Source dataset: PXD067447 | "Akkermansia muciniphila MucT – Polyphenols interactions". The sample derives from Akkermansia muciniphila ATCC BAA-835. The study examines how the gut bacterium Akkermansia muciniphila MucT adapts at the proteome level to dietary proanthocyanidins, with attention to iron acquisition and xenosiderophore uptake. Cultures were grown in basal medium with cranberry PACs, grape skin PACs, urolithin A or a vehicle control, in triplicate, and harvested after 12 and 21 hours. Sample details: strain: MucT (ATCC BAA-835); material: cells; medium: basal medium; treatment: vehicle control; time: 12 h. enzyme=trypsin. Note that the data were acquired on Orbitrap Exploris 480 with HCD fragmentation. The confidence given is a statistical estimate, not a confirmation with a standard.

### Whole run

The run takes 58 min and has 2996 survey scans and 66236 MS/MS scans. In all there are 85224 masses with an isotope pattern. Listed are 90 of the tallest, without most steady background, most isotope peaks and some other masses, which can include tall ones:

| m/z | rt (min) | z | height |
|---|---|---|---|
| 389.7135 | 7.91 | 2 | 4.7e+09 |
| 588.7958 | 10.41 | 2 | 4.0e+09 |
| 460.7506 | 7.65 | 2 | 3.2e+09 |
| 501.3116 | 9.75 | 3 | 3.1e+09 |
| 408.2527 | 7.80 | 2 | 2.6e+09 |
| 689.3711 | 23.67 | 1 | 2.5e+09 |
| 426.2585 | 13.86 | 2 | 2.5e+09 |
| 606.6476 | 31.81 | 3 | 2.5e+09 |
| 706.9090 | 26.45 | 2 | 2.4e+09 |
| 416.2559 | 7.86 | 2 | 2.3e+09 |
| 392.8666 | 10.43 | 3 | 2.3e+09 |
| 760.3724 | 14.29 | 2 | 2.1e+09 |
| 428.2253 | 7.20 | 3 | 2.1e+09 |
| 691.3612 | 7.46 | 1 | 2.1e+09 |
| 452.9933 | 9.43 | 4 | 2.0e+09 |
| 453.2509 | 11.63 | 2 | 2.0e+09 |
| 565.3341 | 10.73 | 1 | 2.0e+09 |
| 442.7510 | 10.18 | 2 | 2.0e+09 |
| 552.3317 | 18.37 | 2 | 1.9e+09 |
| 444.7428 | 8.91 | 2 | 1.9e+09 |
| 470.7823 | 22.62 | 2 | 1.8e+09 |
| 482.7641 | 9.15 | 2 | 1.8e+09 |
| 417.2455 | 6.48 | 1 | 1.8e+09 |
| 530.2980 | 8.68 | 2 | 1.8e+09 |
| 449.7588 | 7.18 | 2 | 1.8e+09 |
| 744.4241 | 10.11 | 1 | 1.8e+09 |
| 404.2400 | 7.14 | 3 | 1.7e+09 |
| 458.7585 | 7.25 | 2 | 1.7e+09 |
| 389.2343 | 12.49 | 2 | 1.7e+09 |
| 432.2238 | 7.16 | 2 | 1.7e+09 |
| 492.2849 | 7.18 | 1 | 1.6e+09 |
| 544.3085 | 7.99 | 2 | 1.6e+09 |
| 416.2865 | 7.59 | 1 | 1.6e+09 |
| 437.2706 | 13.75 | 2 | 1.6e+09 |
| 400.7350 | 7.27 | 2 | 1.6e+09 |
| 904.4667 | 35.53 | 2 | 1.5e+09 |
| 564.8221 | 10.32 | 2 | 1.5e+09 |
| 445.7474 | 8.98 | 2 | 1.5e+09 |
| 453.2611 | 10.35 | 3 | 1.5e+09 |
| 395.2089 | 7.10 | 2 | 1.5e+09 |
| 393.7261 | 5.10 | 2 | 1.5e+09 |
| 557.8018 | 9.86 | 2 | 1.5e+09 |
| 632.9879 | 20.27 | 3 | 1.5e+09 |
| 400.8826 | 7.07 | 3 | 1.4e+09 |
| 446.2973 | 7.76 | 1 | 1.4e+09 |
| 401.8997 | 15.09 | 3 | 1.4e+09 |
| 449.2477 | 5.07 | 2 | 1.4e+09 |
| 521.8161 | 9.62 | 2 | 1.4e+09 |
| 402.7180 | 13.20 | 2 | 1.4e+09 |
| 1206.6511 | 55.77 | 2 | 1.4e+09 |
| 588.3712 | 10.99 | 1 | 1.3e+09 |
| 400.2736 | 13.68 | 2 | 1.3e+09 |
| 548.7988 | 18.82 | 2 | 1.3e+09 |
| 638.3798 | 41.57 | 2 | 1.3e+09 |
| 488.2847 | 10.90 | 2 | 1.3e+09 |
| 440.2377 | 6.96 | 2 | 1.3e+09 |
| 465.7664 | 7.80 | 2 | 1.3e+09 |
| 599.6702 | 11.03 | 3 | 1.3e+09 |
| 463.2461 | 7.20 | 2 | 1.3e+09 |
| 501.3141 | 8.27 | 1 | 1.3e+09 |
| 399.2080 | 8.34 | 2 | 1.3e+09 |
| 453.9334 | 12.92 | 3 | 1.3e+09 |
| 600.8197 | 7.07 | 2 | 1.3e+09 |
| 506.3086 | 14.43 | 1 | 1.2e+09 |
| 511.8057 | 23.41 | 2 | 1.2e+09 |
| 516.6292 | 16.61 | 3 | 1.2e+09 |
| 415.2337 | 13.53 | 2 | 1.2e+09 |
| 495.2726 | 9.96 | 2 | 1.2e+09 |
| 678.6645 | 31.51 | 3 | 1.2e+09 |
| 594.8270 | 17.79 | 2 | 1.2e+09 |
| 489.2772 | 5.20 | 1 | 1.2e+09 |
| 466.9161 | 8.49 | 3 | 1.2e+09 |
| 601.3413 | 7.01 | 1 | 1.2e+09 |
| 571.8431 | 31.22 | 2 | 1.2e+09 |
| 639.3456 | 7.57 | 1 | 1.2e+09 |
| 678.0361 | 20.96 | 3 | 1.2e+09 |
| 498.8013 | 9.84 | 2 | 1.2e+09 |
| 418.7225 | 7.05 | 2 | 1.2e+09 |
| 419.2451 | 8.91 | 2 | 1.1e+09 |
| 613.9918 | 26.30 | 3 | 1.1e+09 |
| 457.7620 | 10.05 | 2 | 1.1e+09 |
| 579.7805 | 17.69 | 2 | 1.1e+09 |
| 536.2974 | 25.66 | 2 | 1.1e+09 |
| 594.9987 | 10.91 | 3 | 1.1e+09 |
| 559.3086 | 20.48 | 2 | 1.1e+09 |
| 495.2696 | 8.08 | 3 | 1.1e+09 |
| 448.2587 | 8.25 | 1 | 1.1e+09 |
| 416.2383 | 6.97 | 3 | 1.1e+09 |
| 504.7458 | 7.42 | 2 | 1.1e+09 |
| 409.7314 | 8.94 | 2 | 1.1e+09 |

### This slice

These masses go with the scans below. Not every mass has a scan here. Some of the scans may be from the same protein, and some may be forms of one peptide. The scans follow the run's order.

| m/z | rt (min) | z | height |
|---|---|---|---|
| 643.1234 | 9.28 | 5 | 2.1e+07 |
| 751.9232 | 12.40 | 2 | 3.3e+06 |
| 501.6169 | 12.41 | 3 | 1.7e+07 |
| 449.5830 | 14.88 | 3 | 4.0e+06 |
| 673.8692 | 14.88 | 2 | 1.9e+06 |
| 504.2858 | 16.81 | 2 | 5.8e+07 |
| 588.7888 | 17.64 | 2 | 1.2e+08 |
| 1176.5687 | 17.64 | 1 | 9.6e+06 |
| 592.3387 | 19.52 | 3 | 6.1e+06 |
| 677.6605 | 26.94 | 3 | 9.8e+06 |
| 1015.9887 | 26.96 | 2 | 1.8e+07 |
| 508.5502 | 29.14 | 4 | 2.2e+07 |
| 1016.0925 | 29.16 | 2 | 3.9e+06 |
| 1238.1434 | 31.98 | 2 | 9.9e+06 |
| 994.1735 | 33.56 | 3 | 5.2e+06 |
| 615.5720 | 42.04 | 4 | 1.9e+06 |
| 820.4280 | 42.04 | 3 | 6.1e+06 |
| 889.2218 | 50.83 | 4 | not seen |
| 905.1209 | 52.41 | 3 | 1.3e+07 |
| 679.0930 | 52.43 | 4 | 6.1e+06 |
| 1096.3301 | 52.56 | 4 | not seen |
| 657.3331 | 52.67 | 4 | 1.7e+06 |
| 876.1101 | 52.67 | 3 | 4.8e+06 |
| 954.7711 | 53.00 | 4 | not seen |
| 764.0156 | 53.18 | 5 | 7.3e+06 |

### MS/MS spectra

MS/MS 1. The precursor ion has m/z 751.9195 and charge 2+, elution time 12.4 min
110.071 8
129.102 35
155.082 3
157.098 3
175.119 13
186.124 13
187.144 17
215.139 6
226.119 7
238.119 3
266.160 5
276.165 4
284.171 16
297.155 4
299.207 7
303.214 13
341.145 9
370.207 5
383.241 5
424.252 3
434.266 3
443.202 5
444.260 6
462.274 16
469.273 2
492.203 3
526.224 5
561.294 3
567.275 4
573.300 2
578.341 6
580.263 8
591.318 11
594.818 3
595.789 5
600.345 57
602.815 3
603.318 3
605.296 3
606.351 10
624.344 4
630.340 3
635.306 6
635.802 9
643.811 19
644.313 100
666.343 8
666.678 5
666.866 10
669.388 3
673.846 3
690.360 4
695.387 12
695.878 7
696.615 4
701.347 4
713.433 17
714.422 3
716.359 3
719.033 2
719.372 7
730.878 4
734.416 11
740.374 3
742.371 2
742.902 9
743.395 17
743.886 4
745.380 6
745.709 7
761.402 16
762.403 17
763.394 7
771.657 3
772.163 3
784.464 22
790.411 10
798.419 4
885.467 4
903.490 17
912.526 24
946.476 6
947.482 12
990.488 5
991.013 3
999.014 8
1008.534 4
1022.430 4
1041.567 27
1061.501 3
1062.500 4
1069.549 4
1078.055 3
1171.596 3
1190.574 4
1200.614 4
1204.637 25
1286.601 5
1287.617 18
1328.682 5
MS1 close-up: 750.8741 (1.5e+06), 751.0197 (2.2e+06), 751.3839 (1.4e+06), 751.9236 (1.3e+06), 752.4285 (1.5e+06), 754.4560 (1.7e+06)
Peak identities:
ion	m/z
y1	175.119
b3	299.207
y2	303.214
b4-18	444.260
b4	462.274
b5-18	573.300
b5	591.318
y5	600.345
y10^2+	602.815
y10^2+ 13C	603.318
y11^2+	666.866
y12^2+	695.387
y6	713.433
b6	719.372
prec-18^2+	742.902
prec-17^2+	743.395
y7	784.464
b7	790.411
b8-18	885.467
b8	903.490
y8	912.526
y9	1041.567
b11	1200.614
y10	1204.637
Peptide: LGKYEQAIPAEKR
Reliability: very strong
From: Phosphoglucomutase/phosphomannomutase alpha/beta/alpha domain I (Amuc_0155, B2ULV5)

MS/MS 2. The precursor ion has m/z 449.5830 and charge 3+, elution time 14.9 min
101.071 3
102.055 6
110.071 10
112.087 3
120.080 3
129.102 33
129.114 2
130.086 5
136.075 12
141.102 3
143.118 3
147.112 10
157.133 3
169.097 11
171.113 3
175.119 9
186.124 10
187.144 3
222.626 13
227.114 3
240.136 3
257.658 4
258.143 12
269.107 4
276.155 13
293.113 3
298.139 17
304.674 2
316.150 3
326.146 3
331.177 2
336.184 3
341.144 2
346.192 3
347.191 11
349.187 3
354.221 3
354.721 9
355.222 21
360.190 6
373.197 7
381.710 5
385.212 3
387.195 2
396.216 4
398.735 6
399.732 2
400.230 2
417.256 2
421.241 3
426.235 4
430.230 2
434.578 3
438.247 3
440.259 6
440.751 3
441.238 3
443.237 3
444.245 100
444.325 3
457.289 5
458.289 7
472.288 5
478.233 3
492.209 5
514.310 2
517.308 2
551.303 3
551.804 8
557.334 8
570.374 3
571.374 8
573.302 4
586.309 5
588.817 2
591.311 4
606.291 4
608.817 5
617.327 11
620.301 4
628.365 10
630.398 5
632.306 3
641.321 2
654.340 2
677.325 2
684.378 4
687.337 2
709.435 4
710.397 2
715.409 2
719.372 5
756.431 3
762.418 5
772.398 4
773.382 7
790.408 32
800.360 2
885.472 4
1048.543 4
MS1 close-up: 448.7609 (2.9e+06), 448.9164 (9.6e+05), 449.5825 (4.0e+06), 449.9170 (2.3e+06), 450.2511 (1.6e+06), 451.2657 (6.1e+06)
Against scan 1, the neutral mass is about 156.10 Da lighter. Recurring here: scan 1's b5, b6 and b7. Moved by the same mass: scan 1's y2 to 147.112 (y1 here), y5 to 444.245 (y4 here), y6 to 557.334 (y5 here), y7 to 628.365 (y6 here), y8 to 756.431 (y7 here).
Peak identities:
ion	m/z
Imm-Q	101.071
Imm-E	102.055
y1-18	129.102
y1-17	130.086
Imm-Y	136.075
b3-18^2+	141.102
a2	143.118
y1	147.112
internal PA	169.097
b2	171.113
internal GK	186.124
y4^2+	222.626
y2-18	258.143
y2	276.155
internal YE	293.113
internal PAE	298.139
y3	347.191
internal GKY	349.187
b6^2+	360.190
b7-17^2+	387.195
y4-18	426.235
y8^2+	443.237
y4	444.245
internal GKYE	478.233
internal YEQA	492.209
y5	557.334
b5-18	573.302
y10^2+	588.817
b5	591.311
y11-17^2+	608.817
y11^2+	617.327
y6	628.365
b6	719.372
y7	756.431
a7	762.418
b7-18	772.398
b7-17	773.382
b7	790.408
y8	885.472
Peptide: LGKYEQAIPAEK
Reliability: very strong
From: Phosphoglucomutase/phosphomannomutase alpha/beta/alpha domain I (Amuc_0155, B2ULV5)

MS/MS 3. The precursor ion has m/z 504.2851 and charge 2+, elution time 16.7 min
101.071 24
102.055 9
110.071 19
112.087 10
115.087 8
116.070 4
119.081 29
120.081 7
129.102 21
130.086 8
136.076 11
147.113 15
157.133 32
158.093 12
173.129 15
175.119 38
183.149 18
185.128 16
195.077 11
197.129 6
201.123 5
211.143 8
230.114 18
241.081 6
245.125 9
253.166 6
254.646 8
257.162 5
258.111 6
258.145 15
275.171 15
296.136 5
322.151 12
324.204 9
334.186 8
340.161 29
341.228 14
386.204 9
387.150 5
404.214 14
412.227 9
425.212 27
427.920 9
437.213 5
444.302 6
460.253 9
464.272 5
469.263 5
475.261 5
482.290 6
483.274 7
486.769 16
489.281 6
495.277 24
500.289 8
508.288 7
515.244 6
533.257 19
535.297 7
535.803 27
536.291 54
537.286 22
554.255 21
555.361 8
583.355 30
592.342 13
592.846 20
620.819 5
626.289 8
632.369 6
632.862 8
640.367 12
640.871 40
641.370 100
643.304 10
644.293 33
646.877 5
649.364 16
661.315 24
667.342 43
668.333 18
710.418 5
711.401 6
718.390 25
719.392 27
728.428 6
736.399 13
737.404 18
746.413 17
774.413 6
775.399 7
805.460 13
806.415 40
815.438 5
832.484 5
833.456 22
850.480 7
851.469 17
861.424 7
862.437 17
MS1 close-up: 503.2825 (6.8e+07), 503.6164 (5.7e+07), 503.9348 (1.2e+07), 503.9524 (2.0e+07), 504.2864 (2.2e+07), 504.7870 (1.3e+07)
Peak identities:
ion	m/z
Imm-E	102.055
Imm-R-17	112.087
Imm-Y	136.076
a2	157.133
y1-17	158.093
y1	175.119
b2	185.128
y2-17	245.125
b3-17	324.204
b3	341.228
y6^2+	412.227
y3	425.212
y7-17^2+	460.253
prec-18^2+	495.277
y4	554.255
a5	555.361
b5	583.355
y5	667.342
b6	746.413
a7	805.460
y6-17	806.415
b7-18	815.438
b7	833.456
Peptide: ALRLEYSR
Reliability: very strong
From: Phosphoglucomutase/phosphomannomutase alpha/beta/alpha domain I (Amuc_0155, B2ULV5)
Another precursor seems to contribute: TTHPVISLQEEQK (3+, m/z 503.93): y1 147.113, y2 275.171, b3 340.161, y3 404.214, b4 437.213, y4 533.257, b6 649.364, y5 661.315, b7 736.399, y7 861.424

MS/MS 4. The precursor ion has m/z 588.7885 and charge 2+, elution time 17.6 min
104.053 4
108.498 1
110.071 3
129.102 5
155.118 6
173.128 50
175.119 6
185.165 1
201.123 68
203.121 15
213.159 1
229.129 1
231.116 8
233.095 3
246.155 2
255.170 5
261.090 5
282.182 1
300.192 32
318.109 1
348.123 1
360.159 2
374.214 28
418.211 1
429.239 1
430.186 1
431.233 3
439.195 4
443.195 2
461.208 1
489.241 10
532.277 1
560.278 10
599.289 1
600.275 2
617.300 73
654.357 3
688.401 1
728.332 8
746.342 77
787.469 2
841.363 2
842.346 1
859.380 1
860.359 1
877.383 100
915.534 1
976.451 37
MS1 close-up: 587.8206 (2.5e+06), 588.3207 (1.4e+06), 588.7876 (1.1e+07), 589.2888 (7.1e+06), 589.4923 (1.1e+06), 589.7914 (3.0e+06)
Peak identities:
ion	m/z
Imm-M	104.053
a2	173.128
y1	175.119
internal LV-28	185.165
b2	201.123
internal VM-28	203.121
internal LV	213.159
y2-17	229.129
internal VM	231.116
internal ME-28	233.095
y2	246.155
internal ME	261.090
b3-18	282.182
b3	300.192
internal MEG	318.109
internal VME	360.159
y4	374.214
y9-18^2+	430.186
b4	431.233
y9^2+	439.195
y5	489.241
a5	532.277
b5	560.278
b6-18	599.289
y7-17	600.275
b6	617.300
y8-18	728.332
y8	746.342
y9-18	859.380
y9-17	860.359
y9	877.383
y10	976.451
Peptide: SLVMEGADGAAR
Reliability: very strong
From: Phosphoglucomutase/phosphomannomutase alpha/beta/alpha domain I (Amuc_0155, B2ULV5)

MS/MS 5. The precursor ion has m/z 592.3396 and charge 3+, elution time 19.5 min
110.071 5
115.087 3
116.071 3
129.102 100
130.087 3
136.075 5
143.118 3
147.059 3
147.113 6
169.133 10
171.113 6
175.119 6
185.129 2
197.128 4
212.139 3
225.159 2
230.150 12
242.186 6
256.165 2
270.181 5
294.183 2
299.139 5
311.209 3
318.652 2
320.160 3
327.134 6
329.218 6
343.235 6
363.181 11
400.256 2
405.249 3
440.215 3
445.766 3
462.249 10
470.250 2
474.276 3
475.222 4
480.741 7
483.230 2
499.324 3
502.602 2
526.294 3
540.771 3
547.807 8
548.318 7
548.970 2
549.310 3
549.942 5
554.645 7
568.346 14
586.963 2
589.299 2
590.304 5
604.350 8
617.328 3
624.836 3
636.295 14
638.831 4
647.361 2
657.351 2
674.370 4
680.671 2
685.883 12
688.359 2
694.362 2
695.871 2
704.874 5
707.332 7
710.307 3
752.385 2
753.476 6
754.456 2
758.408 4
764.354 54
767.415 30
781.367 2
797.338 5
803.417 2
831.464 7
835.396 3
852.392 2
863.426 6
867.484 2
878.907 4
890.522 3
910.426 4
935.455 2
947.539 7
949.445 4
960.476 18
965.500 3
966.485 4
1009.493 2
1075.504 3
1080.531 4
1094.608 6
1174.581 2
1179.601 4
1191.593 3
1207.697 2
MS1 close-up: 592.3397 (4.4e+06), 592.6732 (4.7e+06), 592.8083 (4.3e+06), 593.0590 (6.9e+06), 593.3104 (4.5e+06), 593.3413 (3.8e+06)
Peak identities:
ion	m/z
Imm-H	110.071
y1-18	129.102
y1-17	130.087
Imm-Y	136.075
y1	147.113
b2-17	225.159
b2	242.186
y3	343.235
b3	405.249
internal YYL	440.215
y9^2+	445.766
y10^2+	474.276
y11^2+	547.807
y15^3+	554.645
y6	568.346
y12^2+	604.350
y13^2+	685.883
y14^2+	767.415
y15^2+	831.464
b7-18	867.484
y9	890.522
y10	947.539
y11	1094.608
y12	1207.697
Peptide: IKYYLFGHGKPGAPVK
Reliability: very strong
From: Phosphoglucomutase/phosphomannomutase alpha/beta/alpha domain I (Amuc_0155, B2ULV5)

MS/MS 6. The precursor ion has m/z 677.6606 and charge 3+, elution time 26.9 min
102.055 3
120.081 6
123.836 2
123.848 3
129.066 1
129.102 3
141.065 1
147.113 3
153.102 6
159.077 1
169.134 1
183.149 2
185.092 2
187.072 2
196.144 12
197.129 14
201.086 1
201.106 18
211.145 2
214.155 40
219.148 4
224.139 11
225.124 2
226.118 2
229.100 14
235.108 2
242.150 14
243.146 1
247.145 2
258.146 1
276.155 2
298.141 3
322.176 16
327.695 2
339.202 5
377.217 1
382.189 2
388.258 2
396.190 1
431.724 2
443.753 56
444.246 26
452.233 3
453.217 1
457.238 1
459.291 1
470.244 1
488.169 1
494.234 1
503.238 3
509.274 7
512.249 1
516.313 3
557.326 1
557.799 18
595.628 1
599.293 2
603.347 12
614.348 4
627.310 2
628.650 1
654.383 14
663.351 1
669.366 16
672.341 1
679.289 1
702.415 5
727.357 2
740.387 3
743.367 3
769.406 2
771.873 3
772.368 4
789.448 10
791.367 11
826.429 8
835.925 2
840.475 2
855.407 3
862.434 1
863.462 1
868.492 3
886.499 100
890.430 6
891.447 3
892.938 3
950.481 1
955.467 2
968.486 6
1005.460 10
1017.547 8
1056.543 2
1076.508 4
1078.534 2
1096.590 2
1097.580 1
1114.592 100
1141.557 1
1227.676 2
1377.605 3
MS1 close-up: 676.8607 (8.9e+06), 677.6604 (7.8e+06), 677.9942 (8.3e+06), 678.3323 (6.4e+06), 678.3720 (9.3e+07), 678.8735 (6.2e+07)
Peak identities:
ion	m/z
Imm-E	102.055
Imm-F	120.081
y1-18	129.102
y1	147.113
a2	235.108
y2-18	258.146
y2	276.155
y6^2+	327.695
b7^2+	396.190
y4	444.246
b9-18^2+	494.234
b9^2+	503.238
y5	557.326
y6	654.383
y7	769.406
b7	791.367
y8	826.429
b8	890.430
y9	955.467
b9	1005.460
b10	1076.508
y11	1141.557
b13	1377.605
Peptide: DFSRGDLVDAEGDPIPAEK
Reliability: very strong
From: Phosphoglucomutase/phosphomannomutase alpha/beta/alpha domain I (Amuc_0155, B2ULV5)
Another precursor seems to contribute: QLPMPSVSGAQIK (2+, m/z 678.37): b2 242.150, b3 339.202, y3 388.258, y4 459.291, b4 470.244, y5 516.313, y6 603.347, y7 702.415, y8 789.448, y9 886.499, b10 968.486, y10 1017.547, y11 1114.592, y12 1227.676

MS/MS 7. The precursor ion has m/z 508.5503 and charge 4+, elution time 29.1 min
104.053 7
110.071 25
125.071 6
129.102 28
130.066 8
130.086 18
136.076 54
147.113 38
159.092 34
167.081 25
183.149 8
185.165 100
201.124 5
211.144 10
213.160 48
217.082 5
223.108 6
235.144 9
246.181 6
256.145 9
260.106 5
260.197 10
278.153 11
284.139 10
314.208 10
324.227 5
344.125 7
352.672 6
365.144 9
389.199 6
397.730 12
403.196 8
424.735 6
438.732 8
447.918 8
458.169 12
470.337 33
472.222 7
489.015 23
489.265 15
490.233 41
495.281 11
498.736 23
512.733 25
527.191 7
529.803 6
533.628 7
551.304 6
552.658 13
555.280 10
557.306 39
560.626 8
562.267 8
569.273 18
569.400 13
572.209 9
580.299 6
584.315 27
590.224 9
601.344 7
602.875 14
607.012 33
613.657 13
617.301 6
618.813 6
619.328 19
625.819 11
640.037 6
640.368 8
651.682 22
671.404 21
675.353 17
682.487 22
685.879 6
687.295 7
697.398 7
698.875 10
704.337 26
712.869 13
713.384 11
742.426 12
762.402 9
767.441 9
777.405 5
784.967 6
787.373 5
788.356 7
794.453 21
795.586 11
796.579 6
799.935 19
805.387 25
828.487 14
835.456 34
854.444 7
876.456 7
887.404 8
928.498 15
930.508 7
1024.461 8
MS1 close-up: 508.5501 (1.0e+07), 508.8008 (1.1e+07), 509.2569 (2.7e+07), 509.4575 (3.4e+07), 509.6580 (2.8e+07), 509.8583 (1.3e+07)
Peak identities:
ion	m/z
Imm-H	110.071
y1-18	129.102
y1-17	130.086
Imm-Y	136.076
y1	147.113
a2	185.165
b2	213.160
y2	260.197
internal PLL	324.227
internal YSN	365.144
y4	470.337
y16^3+	552.658
y5	569.400
y12^2+	602.875
y17^3+	607.012
b12^2+	618.813
y18^3+	640.037
y18^3+ 13C	640.368
y13^2+	671.404
b13^2+	675.353
y6	682.487
y15^2+	784.967
y16^2+	828.487
Peptide: IVYSNLHGTGGHIIVPLLK
Reliability: very strong
From: Phosphoglucomutase/phosphomannomutase alpha/beta/alpha domain I (Amuc_0155, B2ULV5)
Another precursor seems to contribute: QMTDNPWADIERKYPINSHVK (5+, m/z 509.26): y2 246.181, b2 260.106, y5 584.315, b5 590.224, y6 697.398, y7 794.453

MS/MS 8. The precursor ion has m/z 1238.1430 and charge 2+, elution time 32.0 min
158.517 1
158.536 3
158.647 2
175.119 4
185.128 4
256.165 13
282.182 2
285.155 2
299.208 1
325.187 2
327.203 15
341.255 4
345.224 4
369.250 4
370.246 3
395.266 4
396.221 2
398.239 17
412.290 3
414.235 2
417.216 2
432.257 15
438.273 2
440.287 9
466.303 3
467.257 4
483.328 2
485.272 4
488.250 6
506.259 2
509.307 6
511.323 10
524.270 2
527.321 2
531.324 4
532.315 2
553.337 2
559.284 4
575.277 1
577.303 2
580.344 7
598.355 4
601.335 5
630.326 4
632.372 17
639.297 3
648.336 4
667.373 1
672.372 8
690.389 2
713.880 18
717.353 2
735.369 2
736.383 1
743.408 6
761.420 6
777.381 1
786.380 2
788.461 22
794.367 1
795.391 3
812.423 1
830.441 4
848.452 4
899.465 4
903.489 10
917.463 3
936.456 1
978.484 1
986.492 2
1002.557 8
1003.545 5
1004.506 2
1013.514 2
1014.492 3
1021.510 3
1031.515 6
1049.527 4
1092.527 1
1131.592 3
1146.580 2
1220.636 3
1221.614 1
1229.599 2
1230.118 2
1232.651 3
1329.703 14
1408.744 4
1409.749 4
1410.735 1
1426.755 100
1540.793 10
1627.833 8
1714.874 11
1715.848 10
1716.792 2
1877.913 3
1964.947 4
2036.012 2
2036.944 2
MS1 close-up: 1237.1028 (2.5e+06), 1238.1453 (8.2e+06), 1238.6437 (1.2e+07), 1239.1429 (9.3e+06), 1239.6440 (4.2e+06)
Peak identities:
ion	m/z
y1	175.119
b2	185.128
b3	256.165
internal AALA	327.203
a4	341.255
y3	345.224
b4	369.250
a5	412.290
y4	432.257
b5	440.287
a6	483.328
b6	511.323
internal PPTEV	524.270
y5	531.324
b7-18	580.344
b7	598.355
y6	632.372
internal PPTEVD	639.297
y14^2+	713.880
b8-18	743.408
b8	761.420
y8	788.461
b9-18	830.441
b9	848.452
y9	903.489
y10	1002.557
b11-18	1031.515
b11	1049.527
y11	1131.592
b12	1146.580
y12	1232.651
y13	1329.703
y14-18	1408.744
y14-18 13C	1409.749
y14	1426.755
y15	1540.793
y16	1627.833
y17	1714.874
y18	1877.913
y19	1964.947
Peptide: IAALAASYSSNPPTEVDGVTVSGIR
Reliability: very strong
From: Phosphoglucomutase/phosphomannomutase alpha/beta/alpha domain I (Amuc_0155, B2ULV5)

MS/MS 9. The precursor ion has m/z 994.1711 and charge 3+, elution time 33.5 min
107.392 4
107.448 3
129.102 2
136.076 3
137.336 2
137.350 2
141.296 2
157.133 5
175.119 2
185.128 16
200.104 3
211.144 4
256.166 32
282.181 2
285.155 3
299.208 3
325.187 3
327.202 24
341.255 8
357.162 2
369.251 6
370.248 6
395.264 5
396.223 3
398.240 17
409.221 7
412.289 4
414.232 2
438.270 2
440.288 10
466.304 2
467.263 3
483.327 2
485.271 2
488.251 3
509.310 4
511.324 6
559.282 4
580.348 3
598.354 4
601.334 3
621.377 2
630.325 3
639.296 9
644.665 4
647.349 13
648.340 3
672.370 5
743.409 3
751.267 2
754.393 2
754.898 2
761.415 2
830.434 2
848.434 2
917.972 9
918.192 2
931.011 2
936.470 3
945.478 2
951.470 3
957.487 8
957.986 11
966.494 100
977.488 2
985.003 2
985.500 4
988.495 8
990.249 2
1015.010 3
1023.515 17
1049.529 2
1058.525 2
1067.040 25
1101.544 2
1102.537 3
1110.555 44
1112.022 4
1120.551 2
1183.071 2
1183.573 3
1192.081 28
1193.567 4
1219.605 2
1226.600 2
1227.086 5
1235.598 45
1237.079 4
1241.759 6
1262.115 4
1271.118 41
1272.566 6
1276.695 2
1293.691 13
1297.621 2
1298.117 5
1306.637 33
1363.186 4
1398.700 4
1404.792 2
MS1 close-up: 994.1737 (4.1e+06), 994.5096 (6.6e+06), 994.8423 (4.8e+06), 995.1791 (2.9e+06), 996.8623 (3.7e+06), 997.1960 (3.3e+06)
Relative to scan 8, this peptide measures about 505.22 Da heavier. The peaks in common include that scan's b3, b4, b5, b6, b7, b8, b11 and y1. Shifted by that mass, divided by the ion's charge: scan 8's y8 to 1293.691 (y12 here), y14^2+ to 966.494 (y18^2+ here).
Peak identities:
ion	m/z
Imm-Y	136.076
a2	157.133
y1	175.119
b2	185.128
b3	256.166
internal AALA	327.202
a4	341.255
b4	369.251
y3	409.221
b5	440.288
a6	483.327
b6	511.324
b7-18	580.348
b7	598.354
internal PPTEVD	639.296
y12^2+	647.349
b8-18	743.409
y14^2+	754.393
y14^2+ 13C	754.898
b8	761.415
b9-18	830.434
y17^2+	917.972
y18-18^2+	957.487
y18-17^2+	957.986
y18^2+	966.494
prec-17^3+	988.495
y19-17^2+	1015.010
y19^2+	1023.515
b11	1049.529
y20-17^2+	1058.525
y20^2+	1067.040
y21-18^2+	1101.544
y21^2+	1110.555
y22-18^2+	1183.071
y22-17^2+	1183.573
y22^2+	1192.081
b13-17	1226.600
y23-17^2+	1227.086
y23^2+	1235.598
y24-18^2+	1262.115
y24^2+	1271.118
y12	1293.691
y25-18^2+	1297.621
y25-17^2+	1298.117
y25^2+	1306.637
y26^2+	1363.186
y27^2+	1398.700
Peptide: IAALAASYSSNPPTEVDGVTVSGIRDFSR
Reliability: very strong
From: Phosphoglucomutase/phosphomannomutase alpha/beta/alpha domain I (Amuc_0155, B2ULV5)

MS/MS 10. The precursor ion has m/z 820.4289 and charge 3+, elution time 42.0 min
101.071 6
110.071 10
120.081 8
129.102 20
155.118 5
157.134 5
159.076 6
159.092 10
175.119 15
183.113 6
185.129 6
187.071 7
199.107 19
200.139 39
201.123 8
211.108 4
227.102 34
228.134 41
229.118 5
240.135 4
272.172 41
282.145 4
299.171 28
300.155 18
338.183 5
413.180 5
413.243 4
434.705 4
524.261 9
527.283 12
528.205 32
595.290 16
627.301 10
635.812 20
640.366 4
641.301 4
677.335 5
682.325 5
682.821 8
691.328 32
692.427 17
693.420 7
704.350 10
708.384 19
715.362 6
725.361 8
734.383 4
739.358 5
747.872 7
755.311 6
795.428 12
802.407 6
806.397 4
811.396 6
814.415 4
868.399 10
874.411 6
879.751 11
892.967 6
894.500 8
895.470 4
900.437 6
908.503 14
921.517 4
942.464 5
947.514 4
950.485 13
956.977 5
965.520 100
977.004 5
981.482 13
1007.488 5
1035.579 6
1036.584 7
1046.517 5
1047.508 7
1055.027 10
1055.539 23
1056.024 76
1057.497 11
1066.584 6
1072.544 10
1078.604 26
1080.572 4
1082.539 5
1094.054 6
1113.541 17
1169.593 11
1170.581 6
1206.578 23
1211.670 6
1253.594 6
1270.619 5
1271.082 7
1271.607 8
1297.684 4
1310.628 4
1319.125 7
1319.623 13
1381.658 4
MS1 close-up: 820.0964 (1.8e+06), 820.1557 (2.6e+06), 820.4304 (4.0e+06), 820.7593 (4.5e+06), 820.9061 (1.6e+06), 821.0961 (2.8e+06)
Peak identities:
ion	m/z
Imm-Q	101.071
Imm-H	110.071
a2	159.076
Imm-W	159.092
y1	175.119
b2	187.071
internal QIG	299.171
y2	338.183
b8^2+	434.705
y3	524.261
b12^2+	627.301
b13-18^2+	682.325
b13-17^2+	682.821
b13^2+	691.328
y5	708.384
b14-17^2+	739.358
b14^2+	747.872
b7	755.311
prec-18^3+	814.415
b8	868.399
y7	908.503
y8-18	947.514
y8	965.520
b9	981.482
y9	1078.604
b10	1082.539
b12	1253.594
b13	1381.658
Peptide: GEDGKMHLLTGNQIGSLLAWYR
Reliability: strong
From: Phosphoglucomutase/phosphomannomutase alpha/beta/alpha domain I (Amuc_0155, B2ULV5)

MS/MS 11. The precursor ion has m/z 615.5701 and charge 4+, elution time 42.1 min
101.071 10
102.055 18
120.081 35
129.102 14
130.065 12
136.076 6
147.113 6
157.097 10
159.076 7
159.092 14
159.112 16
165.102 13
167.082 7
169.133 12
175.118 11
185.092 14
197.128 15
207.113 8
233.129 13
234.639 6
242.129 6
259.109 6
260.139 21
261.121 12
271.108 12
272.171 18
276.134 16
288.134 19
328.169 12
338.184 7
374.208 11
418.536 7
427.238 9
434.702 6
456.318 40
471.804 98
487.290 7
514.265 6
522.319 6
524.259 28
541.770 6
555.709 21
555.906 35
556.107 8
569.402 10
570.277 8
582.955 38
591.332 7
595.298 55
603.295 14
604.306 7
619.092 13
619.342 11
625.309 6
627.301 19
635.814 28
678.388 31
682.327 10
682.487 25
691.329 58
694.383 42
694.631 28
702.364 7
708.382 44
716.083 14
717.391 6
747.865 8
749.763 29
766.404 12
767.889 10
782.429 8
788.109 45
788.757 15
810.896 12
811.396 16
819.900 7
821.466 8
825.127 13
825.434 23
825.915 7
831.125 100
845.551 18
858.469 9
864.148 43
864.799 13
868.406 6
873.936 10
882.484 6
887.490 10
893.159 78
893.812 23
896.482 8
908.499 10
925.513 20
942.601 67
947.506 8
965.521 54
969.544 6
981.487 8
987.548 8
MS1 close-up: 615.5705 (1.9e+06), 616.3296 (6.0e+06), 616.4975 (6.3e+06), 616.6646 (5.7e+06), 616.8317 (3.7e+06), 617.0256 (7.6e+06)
The same neutral mass as scan 10, in a different charge state and at about the same time. Recurring here: that scan's b13^2+, b14^2+, y1, y2, y3, y5, y7 and y8.
Peak identities:
ion	m/z
Imm-Q	101.071
Imm-E	102.055
Imm-Y	136.076
a2	159.076
Imm-W	159.092
y1	175.118
y2	338.184
b12^3+	418.536
b8^2+	434.702
y3	524.259
b10^2+	541.770
b11^2+	570.277
y4	595.298
b12^2+	627.301
b13-18^2+	682.327
b13^2+	691.329
y5	708.382
b14^2+	747.865
b16-18^2+	810.896
b16-17^2+	811.396
b16^2+	819.900
y6	821.466
b8	868.406
y7	908.499
y8-18	947.506
y8	965.521
b9	981.487
Peptide: GEDGKMHLLTGNQIGSLLAWYR
Reliability: very strong
From: Phosphoglucomutase/phosphomannomutase alpha/beta/alpha domain I (Amuc_0155, B2ULV5)
Another precursor seems to contribute: WTPYLIPLVK (2+, m/z 615.37): y1 147.113, b2 288.134, y4 456.318, y5 569.402, y6 682.487, y7 845.551, y8 942.601

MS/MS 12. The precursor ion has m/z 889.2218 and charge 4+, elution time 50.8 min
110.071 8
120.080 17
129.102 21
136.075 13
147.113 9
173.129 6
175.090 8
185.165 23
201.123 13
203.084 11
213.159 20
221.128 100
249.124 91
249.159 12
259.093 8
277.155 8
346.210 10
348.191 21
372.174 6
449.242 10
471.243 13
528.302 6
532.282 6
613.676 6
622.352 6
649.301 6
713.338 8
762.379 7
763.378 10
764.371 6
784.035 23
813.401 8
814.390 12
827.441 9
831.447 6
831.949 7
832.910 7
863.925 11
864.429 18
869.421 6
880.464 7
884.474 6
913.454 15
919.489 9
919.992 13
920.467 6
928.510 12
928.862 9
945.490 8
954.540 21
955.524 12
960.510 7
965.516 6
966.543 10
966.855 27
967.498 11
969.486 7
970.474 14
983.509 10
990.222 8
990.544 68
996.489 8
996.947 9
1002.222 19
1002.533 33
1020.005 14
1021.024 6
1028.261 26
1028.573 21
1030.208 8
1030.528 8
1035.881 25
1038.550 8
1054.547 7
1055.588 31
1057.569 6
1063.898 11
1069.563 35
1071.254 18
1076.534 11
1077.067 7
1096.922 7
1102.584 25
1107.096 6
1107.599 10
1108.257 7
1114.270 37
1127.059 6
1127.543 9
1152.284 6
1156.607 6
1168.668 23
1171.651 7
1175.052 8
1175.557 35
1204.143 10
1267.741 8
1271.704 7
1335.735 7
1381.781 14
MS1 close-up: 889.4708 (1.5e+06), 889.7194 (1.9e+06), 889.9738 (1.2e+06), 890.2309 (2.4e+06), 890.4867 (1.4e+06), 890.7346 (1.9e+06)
Peak identities:
ion	m/z
Imm-H	110.071
Imm-F	120.080
y1-18	129.102
Imm-Y	136.075
y1	147.113
a2	221.128
b2	249.124
y3	346.210
b3	348.191
b4	449.242
y9^2+	528.302
b5-18	532.282
y5	622.352
b15^2+	813.401
b16-18^2+	832.910
y25^3+	945.490
y8	954.540
y28^3+	1035.881
y18^2+	1038.550
y9	1055.588
y29^3+	1069.563
y30^3+	1102.584
y19^2+	1107.096
y19^2+ 13C	1107.599
y10	1168.668
y21^2+	1204.143
y11	1267.741
y12	1381.781
Peptide: TFVTTGLQDAIGHHFGYEVVNVLTGFKYIAQK
Reliability: very strong
From: Phosphoglucomutase/phosphomannomutase alpha/beta/alpha domain I (Amuc_0155, B2ULV5)

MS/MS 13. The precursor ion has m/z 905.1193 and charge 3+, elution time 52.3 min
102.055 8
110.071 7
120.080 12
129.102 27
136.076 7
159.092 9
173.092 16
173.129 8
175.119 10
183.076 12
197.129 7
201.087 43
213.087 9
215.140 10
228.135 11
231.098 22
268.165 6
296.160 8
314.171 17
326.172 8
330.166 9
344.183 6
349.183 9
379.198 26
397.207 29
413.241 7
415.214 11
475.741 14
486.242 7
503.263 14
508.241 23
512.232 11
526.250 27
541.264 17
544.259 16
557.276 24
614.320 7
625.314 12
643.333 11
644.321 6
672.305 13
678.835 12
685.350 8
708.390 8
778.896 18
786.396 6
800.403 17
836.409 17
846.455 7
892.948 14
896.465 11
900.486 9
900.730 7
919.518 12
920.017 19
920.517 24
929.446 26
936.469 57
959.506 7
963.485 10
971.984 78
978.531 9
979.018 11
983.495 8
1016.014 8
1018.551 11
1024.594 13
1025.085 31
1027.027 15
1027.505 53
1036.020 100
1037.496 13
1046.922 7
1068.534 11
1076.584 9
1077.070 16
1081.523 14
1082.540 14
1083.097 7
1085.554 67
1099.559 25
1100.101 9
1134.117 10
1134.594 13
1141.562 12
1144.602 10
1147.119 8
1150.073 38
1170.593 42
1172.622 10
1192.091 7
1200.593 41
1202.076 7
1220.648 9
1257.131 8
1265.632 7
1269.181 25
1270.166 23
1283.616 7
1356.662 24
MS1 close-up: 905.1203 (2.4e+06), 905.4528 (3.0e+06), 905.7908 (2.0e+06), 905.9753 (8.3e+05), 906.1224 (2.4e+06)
Peak identities:
ion	m/z
a1	102.055
Imm-H	110.071
Imm-W	159.092
a2	173.092
b2-18	183.076
internal LT-18	197.129
b2	201.087
internal TE-18	213.087
internal LT	215.140
internal VQ	228.135
internal TE	231.098
b3-18	296.160
b3	314.171
internal LTE-18	326.172
internal TEV	330.166
internal LTE	344.183
y3	349.183
b4-18	397.207
b4	415.214
y4	486.242
b5-18	526.250
y10-18^2+	541.264
b5	544.259
y5	557.276
b6-18	625.314
b6	643.333
y6	672.305
y12^2+	678.835
y14^2+	778.896
y7	800.403
y15^2+	836.409
y16^2+	892.948
b9	929.446
y17^2+	936.469
y18-17^2+	963.485
y18^2+	971.984
y19-17^2+	1027.505
y19^2+	1036.020
y10-18	1081.523
y10-17	1082.540
y20^2+	1085.554
y10	1099.559
y21-17^2+	1141.562
y21^2+	1150.073
y11	1170.593
y22-17^2+	1192.091
y22^2+	1200.593
y23^2+	1257.131
y12	1356.662
Peptide: EALTEVQASLDSLWAAVEKDAHSRS
Reliability: very strong
From: Phosphoglucomutase/phosphomannomutase alpha/beta/alpha domain I (Amuc_0155, B2ULV5)

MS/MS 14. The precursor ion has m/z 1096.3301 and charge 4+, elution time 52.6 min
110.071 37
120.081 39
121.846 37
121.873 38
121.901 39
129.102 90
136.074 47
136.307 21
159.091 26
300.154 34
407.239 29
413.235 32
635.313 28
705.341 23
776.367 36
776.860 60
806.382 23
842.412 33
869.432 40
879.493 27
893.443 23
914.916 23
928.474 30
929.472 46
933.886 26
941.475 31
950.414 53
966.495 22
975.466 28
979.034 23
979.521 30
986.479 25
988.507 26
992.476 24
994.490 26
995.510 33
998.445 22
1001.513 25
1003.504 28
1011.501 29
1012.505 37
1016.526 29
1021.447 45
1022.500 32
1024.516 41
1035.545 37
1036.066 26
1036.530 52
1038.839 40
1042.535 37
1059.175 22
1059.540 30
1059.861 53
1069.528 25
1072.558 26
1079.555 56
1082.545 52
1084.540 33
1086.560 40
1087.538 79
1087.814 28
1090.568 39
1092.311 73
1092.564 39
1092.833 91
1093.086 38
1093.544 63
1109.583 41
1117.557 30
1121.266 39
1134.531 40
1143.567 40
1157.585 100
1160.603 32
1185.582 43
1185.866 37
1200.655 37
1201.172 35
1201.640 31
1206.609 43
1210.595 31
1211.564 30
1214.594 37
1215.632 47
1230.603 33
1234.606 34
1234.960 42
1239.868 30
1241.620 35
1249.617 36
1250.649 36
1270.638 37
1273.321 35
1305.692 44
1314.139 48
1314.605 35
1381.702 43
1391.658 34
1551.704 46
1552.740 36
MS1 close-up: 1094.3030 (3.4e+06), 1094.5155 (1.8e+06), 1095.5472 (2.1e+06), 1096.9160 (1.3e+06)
Peak identities:
ion	m/z
Imm-H	110.071
Imm-F	120.081
Imm-Y	136.074
Imm-W	159.091
y11^2+	635.313
y7	842.412
y17^2+	928.474
y8	941.475
b18^2+	979.034
y9-18	994.490
y9-17	995.510
y9	1012.505
b9	1079.555
Peptide: IKYYLFGHGKPGAPVKEALTEVQASLDSLWAAVEKDAHSR
Reliability: weak
From: Phosphoglucomutase/phosphomannomutase alpha/beta/alpha domain I (Amuc_0155, B2ULV5), if the peptide is right

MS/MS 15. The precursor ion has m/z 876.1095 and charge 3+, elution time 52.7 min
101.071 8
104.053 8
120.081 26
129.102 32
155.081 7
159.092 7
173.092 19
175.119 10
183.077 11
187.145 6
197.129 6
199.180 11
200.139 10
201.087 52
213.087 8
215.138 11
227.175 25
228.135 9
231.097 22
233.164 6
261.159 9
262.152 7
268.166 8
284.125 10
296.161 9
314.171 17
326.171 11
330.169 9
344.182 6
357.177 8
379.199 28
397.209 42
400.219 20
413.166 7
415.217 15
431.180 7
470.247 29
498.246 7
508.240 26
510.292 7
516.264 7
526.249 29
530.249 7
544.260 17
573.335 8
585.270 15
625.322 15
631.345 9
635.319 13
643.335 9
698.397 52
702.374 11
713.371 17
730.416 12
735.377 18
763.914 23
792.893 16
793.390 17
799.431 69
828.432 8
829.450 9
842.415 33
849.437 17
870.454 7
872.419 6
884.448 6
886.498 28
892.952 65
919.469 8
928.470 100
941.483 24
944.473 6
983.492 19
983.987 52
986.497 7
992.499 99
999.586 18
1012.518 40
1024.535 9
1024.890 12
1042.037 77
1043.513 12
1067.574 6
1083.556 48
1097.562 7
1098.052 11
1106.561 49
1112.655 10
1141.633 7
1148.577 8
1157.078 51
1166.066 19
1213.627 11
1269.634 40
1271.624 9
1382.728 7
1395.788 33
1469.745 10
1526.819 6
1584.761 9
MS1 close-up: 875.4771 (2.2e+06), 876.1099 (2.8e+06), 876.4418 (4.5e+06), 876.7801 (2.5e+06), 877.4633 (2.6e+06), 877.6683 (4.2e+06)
Relative to scan 13, the neutral mass is about 87.03 Da lighter. The peaks in common include that scan's b2, b3, b4, b5 and b6. Shifted by that mass: that scan's b9 to 842.415 (b8 here), y3 to 262.152 (y2 here), y5 to 470.247 (y4 here), y6 to 585.270 (y5 here), y7 to 713.371 (y6 here).
Peak identities:
ion	m/z
Imm-Q	101.071
Imm-W	159.092
a2	173.092
y1	175.119
b2-18	183.077
internal LT-28	187.145
internal LT-18	197.129
internal VQ-28	200.139
b2	201.087
internal TE-18	213.087
internal LT	215.138
internal VQ	228.135
internal TE	231.097
y2	262.152
b3-18	296.161
b3	314.171
internal LTE-18	326.171
internal TEV	330.169
internal LTE	344.182
internal EVQ	357.177
b4-18	397.209
internal QASL	400.219
b4	415.217
y4	470.247
y9-17^2+	498.246
a5	516.264
b5-18	526.249
b5	544.260
y5	585.270
b6-18	625.322
y11^2+	635.319
b6	643.335
y6	713.371
y13^2+	735.377
y14^2+	792.893
y14^2+ 13C	793.390
b8	842.415
y15^2+	849.437
y16-17^2+	884.448
y16^2+	892.952
y17-18^2+	919.469
y17^2+	928.470
y8	941.483
y18-18^2+	983.492
y18-17^2+	983.987
y18^2+	992.499
y9	1012.518
b10-18	1024.535
y19^2+	1042.037
y10	1083.556
y20-18^2+	1097.562
y20-17^2+	1098.052
y20^2+	1106.561
y21-17^2+	1148.577
y21^2+	1157.078
y22^2+	1213.627
y11	1269.634
y12	1382.728
y13	1469.745
y14	1584.761
Peptide: EALTEVQASLDSLWAAVEKDAHSR
Reliability: very strong
From: Phosphoglucomutase/phosphomannomutase alpha/beta/alpha domain I (Amuc_0155, B2ULV5)

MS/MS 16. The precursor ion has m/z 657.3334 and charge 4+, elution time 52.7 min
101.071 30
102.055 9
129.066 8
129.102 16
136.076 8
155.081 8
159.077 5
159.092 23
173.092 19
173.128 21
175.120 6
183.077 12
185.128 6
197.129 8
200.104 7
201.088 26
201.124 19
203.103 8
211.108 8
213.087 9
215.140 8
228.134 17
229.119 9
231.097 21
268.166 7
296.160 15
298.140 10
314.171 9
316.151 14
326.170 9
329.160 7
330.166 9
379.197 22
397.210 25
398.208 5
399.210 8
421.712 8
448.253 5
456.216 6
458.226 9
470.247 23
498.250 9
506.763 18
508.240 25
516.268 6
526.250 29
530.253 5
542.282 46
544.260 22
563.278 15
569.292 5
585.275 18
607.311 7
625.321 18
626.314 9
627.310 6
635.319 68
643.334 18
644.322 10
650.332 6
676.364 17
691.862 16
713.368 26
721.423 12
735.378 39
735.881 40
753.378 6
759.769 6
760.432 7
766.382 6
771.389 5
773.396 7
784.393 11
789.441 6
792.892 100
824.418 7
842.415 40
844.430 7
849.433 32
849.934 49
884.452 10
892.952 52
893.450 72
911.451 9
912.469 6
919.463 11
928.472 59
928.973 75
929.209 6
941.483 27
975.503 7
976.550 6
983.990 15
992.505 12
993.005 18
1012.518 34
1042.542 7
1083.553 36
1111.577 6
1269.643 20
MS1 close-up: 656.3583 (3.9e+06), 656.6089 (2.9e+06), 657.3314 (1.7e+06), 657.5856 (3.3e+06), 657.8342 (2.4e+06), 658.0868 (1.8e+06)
Same neutral mass as scan 15, in a different charge state and at about the same time. Shared peaks include scan 15's y11, y11^2+, y13^2+, y14^2+, y15^2+, y16^2+, y17^2+ and y18^2+.
Peak identities:
ion	m/z
Imm-Q	101.071
a1	102.055
internal AS	159.077
Imm-W	159.092
a2	173.092
internal SL-28	173.128
y1	175.120
b2-18	183.077
internal AL	185.128
internal LT-18	197.129
internal QA	200.104
b2	201.088
internal SL	201.124
internal TE-28	203.103
internal EV-18	211.108
internal TE-18	213.087
internal LT	215.140
internal VQ	228.134
internal EV	229.119
internal TE	231.097
b3-18	296.160
internal SLD-18	298.140
b3	314.171
internal SLD	316.151
internal WAA	329.160
internal TEV	330.166
b4-18	397.210
y3	399.210
y7^2+	421.712
internal TEVQ	458.226
y4	470.247
y9-17^2+	498.250
y9^2+	506.763
a5	516.268
b5-18	526.250
y10^2+	542.282
b5	544.260
y5	585.275
y22^4+	607.311
b6-18	625.321
y11-18^2+	626.314
y11^2+	635.319
b6	643.334
y12^2+	691.862
y6	713.368
y13^2+	735.378
y13^2+ 13C	735.881
b7-18	753.378
b7	771.389
y14^2+	792.892
b8-18	824.418
y15^2+	849.433
y15^2+ 13C	849.934
y16^2+	892.952
y16^2+ 13C	893.450
b9-18	911.451
y17-18^2+	919.463
y17^2+	928.472
y17^2+ 13C	928.973
y8	941.483
y18-17^2+	983.990
y18^2+	992.505
y18^2+ 13C	993.005
y9	1012.518
b10	1042.542
y10	1083.553
y11	1269.643
Peptide: EALTEVQASLDSLWAAVEKDAHSR
Reliability: very strong
From: Phosphoglucomutase/phosphomannomutase alpha/beta/alpha domain I (Amuc_0155, B2ULV5)

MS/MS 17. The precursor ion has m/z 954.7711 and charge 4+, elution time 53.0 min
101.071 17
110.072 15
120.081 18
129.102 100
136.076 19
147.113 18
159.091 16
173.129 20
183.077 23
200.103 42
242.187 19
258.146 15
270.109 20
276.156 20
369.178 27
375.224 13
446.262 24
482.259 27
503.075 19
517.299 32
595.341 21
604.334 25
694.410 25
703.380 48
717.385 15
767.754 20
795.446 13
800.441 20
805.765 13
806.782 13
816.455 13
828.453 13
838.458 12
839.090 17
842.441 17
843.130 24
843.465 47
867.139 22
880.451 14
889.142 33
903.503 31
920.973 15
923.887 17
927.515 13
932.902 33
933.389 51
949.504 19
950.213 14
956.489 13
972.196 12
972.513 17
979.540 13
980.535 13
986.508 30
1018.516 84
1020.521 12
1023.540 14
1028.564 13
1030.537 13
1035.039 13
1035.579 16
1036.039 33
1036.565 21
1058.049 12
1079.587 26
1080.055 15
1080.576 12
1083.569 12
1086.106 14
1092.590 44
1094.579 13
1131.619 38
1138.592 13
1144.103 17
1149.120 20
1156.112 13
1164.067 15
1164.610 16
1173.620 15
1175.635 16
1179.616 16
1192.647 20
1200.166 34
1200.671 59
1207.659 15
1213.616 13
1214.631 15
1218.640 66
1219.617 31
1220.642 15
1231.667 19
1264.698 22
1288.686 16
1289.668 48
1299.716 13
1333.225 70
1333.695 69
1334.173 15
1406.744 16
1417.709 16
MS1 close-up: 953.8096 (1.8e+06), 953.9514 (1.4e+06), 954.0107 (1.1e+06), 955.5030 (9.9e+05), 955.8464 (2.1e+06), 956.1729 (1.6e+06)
Peak identities:
ion	m/z
Imm-Q	101.071
Imm-H	110.072
Imm-F	120.081
y1-18	129.102
Imm-Y	136.076
y1	147.113
Imm-W	159.091
b2	242.187
y2-18	258.146
y2	276.156
y3	375.224
y4	446.262
y5	517.299
b10-18^2+	595.341
b10^2+	604.334
y6	703.380
b22^3+	800.441
y7	816.455
b6	828.453
b23^3+	843.130
b23^3+ 13C	843.465
y8	903.503
y9	1018.516
y19^2+	1030.537
b19^2+	1035.579
b9	1079.587
y31^3+	1083.569
b20^2+	1086.106
y20^2+	1094.579
y10	1131.619
y21^2+	1144.103
y22^2+	1192.647
b22^2+	1200.166
b22^2+ 13C	1200.671
b10	1207.659
y11	1218.640
y12	1289.668
b24^2+	1299.716
y13	1417.709
Peptide: IKYYLFGHGKPGAPVKEALTEVQASLDSLWAAVEK
Reliability: strong
From: Phosphoglucomutase/phosphomannomutase alpha/beta/alpha domain I (Amuc_0155, B2ULV5)

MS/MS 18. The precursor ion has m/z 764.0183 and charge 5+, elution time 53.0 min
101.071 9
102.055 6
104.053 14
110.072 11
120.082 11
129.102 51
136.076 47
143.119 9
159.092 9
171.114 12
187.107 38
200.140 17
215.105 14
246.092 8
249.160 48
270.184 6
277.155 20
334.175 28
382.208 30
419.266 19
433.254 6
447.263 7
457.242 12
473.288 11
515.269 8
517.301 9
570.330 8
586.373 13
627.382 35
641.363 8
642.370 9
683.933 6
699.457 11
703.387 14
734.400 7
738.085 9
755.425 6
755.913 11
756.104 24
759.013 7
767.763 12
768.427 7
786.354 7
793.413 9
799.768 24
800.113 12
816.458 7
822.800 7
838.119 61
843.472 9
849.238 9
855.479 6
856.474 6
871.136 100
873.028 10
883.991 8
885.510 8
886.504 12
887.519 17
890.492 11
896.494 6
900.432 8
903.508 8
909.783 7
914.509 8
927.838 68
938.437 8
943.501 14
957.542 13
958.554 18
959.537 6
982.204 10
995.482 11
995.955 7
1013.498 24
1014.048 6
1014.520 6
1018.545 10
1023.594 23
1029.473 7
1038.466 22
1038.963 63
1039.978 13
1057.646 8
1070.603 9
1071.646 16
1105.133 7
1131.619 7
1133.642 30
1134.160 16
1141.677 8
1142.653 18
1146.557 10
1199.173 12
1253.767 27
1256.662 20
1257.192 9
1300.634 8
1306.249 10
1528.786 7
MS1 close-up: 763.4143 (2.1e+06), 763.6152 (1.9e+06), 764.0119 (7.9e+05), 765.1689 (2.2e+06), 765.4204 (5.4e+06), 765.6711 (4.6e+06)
The same neutral mass as scan 17, in a different charge state and at about the same time. The peaks in common include that scan's y5, y6, y7, y8 and y10.
Peak identities:
ion	m/z
Imm-Q	101.071
Imm-E	102.055
Imm-H	110.072
Imm-F	120.082
y1-18	129.102
Imm-Y	136.076
Imm-W	159.092
y5	517.301
y6	703.387
y7	816.458
y24^3+	838.119
y8	903.508
b17^2+	943.501
y9	1018.545
y10	1131.619
y24^2+	1256.662
Peptide: IKYYLFGHGKPGAPVKEALTEVQASLDSLWAAVEK
Reliability: weak
From: Phosphoglucomutase/phosphomannomutase alpha/beta/alpha domain I (Amuc_0155, B2ULV5), if the peptide is right

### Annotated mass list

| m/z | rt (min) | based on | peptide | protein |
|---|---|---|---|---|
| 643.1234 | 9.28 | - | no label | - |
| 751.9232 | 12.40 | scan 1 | LGKYEQAIPAEKR | Phosphoglucomutase/phosphomannomutase alpha/beta/alpha domain I (B2ULV5) |
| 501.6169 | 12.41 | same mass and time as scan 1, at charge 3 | LGKYEQAIPAEKR | Phosphoglucomutase/phosphomannomutase alpha/beta/alpha domain I (B2ULV5) |
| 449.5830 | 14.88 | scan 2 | LGKYEQAIPAEK | Phosphoglucomutase/phosphomannomutase alpha/beta/alpha domain I (B2ULV5) |
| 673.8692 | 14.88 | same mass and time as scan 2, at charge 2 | LGKYEQAIPAEK | Phosphoglucomutase/phosphomannomutase alpha/beta/alpha domain I (B2ULV5) |
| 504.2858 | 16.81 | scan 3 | ALRLEYSR | Phosphoglucomutase/phosphomannomutase alpha/beta/alpha domain I (B2ULV5) |
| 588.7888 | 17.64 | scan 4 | SLVMEGADGAAR | Phosphoglucomutase/phosphomannomutase alpha/beta/alpha domain I (B2ULV5) |
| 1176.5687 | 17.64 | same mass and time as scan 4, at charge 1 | SLVMEGADGAAR | Phosphoglucomutase/phosphomannomutase alpha/beta/alpha domain I (B2ULV5) |
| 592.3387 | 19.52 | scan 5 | IKYYLFGHGKPGAPVK | Phosphoglucomutase/phosphomannomutase alpha/beta/alpha domain I (B2ULV5) |
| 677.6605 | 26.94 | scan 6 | DFSRGDLVDAEGDPIPAEK | Phosphoglucomutase/phosphomannomutase alpha/beta/alpha domain I (B2ULV5) |
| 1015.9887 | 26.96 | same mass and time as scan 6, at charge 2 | DFSRGDLVDAEGDPIPAEK | Phosphoglucomutase/phosphomannomutase alpha/beta/alpha domain I (B2ULV5) |
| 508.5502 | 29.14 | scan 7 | IVYSNLHGTGGHIIVPLLK | Phosphoglucomutase/phosphomannomutase alpha/beta/alpha domain I (B2ULV5) |
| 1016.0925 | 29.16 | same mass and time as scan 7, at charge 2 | IVYSNLHGTGGHIIVPLLK | Phosphoglucomutase/phosphomannomutase alpha/beta/alpha domain I (B2ULV5) |
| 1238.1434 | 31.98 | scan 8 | IAALAASYSSNPPTEVDGVTVSGIR | Phosphoglucomutase/phosphomannomutase alpha/beta/alpha domain I (B2ULV5) |
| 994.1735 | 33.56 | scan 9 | IAALAASYSSNPPTEVDGVTVSGIRDFSR | Phosphoglucomutase/phosphomannomutase alpha/beta/alpha domain I (B2ULV5) |
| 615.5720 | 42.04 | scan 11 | GEDGKMHLLTGNQIGSLLAWYR | Phosphoglucomutase/phosphomannomutase alpha/beta/alpha domain I (B2ULV5) |
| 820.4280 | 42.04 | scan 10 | GEDGKMHLLTGNQIGSLLAWYR | Phosphoglucomutase/phosphomannomutase alpha/beta/alpha domain I (B2ULV5) |
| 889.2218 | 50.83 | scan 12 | TFVTTGLQDAIGHHFGYEVVNVLTGFKYIAQK | Phosphoglucomutase/phosphomannomutase alpha/beta/alpha domain I (B2ULV5) |
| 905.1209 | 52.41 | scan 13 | EALTEVQASLDSLWAAVEKDAHSRS | Phosphoglucomutase/phosphomannomutase alpha/beta/alpha domain I (B2ULV5) |
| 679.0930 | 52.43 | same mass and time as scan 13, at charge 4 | EALTEVQASLDSLWAAVEKDAHSRS | Phosphoglucomutase/phosphomannomutase alpha/beta/alpha domain I (B2ULV5) |
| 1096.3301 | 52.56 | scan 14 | IKYYLFGHGKPGAPVKEALTEVQASLDSLWAAVEKDAHSR (uncertain) | Phosphoglucomutase/phosphomannomutase alpha/beta/alpha domain I (B2ULV5), if the peptide is right |
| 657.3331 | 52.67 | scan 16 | EALTEVQASLDSLWAAVEKDAHSR | Phosphoglucomutase/phosphomannomutase alpha/beta/alpha domain I (B2ULV5) |
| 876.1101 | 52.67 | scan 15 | EALTEVQASLDSLWAAVEKDAHSR | Phosphoglucomutase/phosphomannomutase alpha/beta/alpha domain I (B2ULV5) |
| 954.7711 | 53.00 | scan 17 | IKYYLFGHGKPGAPVKEALTEVQASLDSLWAAVEK | Phosphoglucomutase/phosphomannomutase alpha/beta/alpha domain I (B2ULV5) |
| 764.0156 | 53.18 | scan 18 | IKYYLFGHGKPGAPVKEALTEVQASLDSLWAAVEK (uncertain) | Phosphoglucomutase/phosphomannomutase alpha/beta/alpha domain I (B2ULV5), if the peptide is right |

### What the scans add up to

- Scans 1, 2, 3, 4, 5, 6, 7, 8, 9, 10, 11, 12, 13, 15, 16 and 17: 14 peptides of Phosphoglucomutase/phosphomannomutase alpha/beta/alpha domain I (Amuc_0155, B2ULV5). These scans cover residues 279-297, 361-382, 405-449, 462-469, 533-588 and 611-651 of its 651 residues. Scans 14 and 18 may belong here too.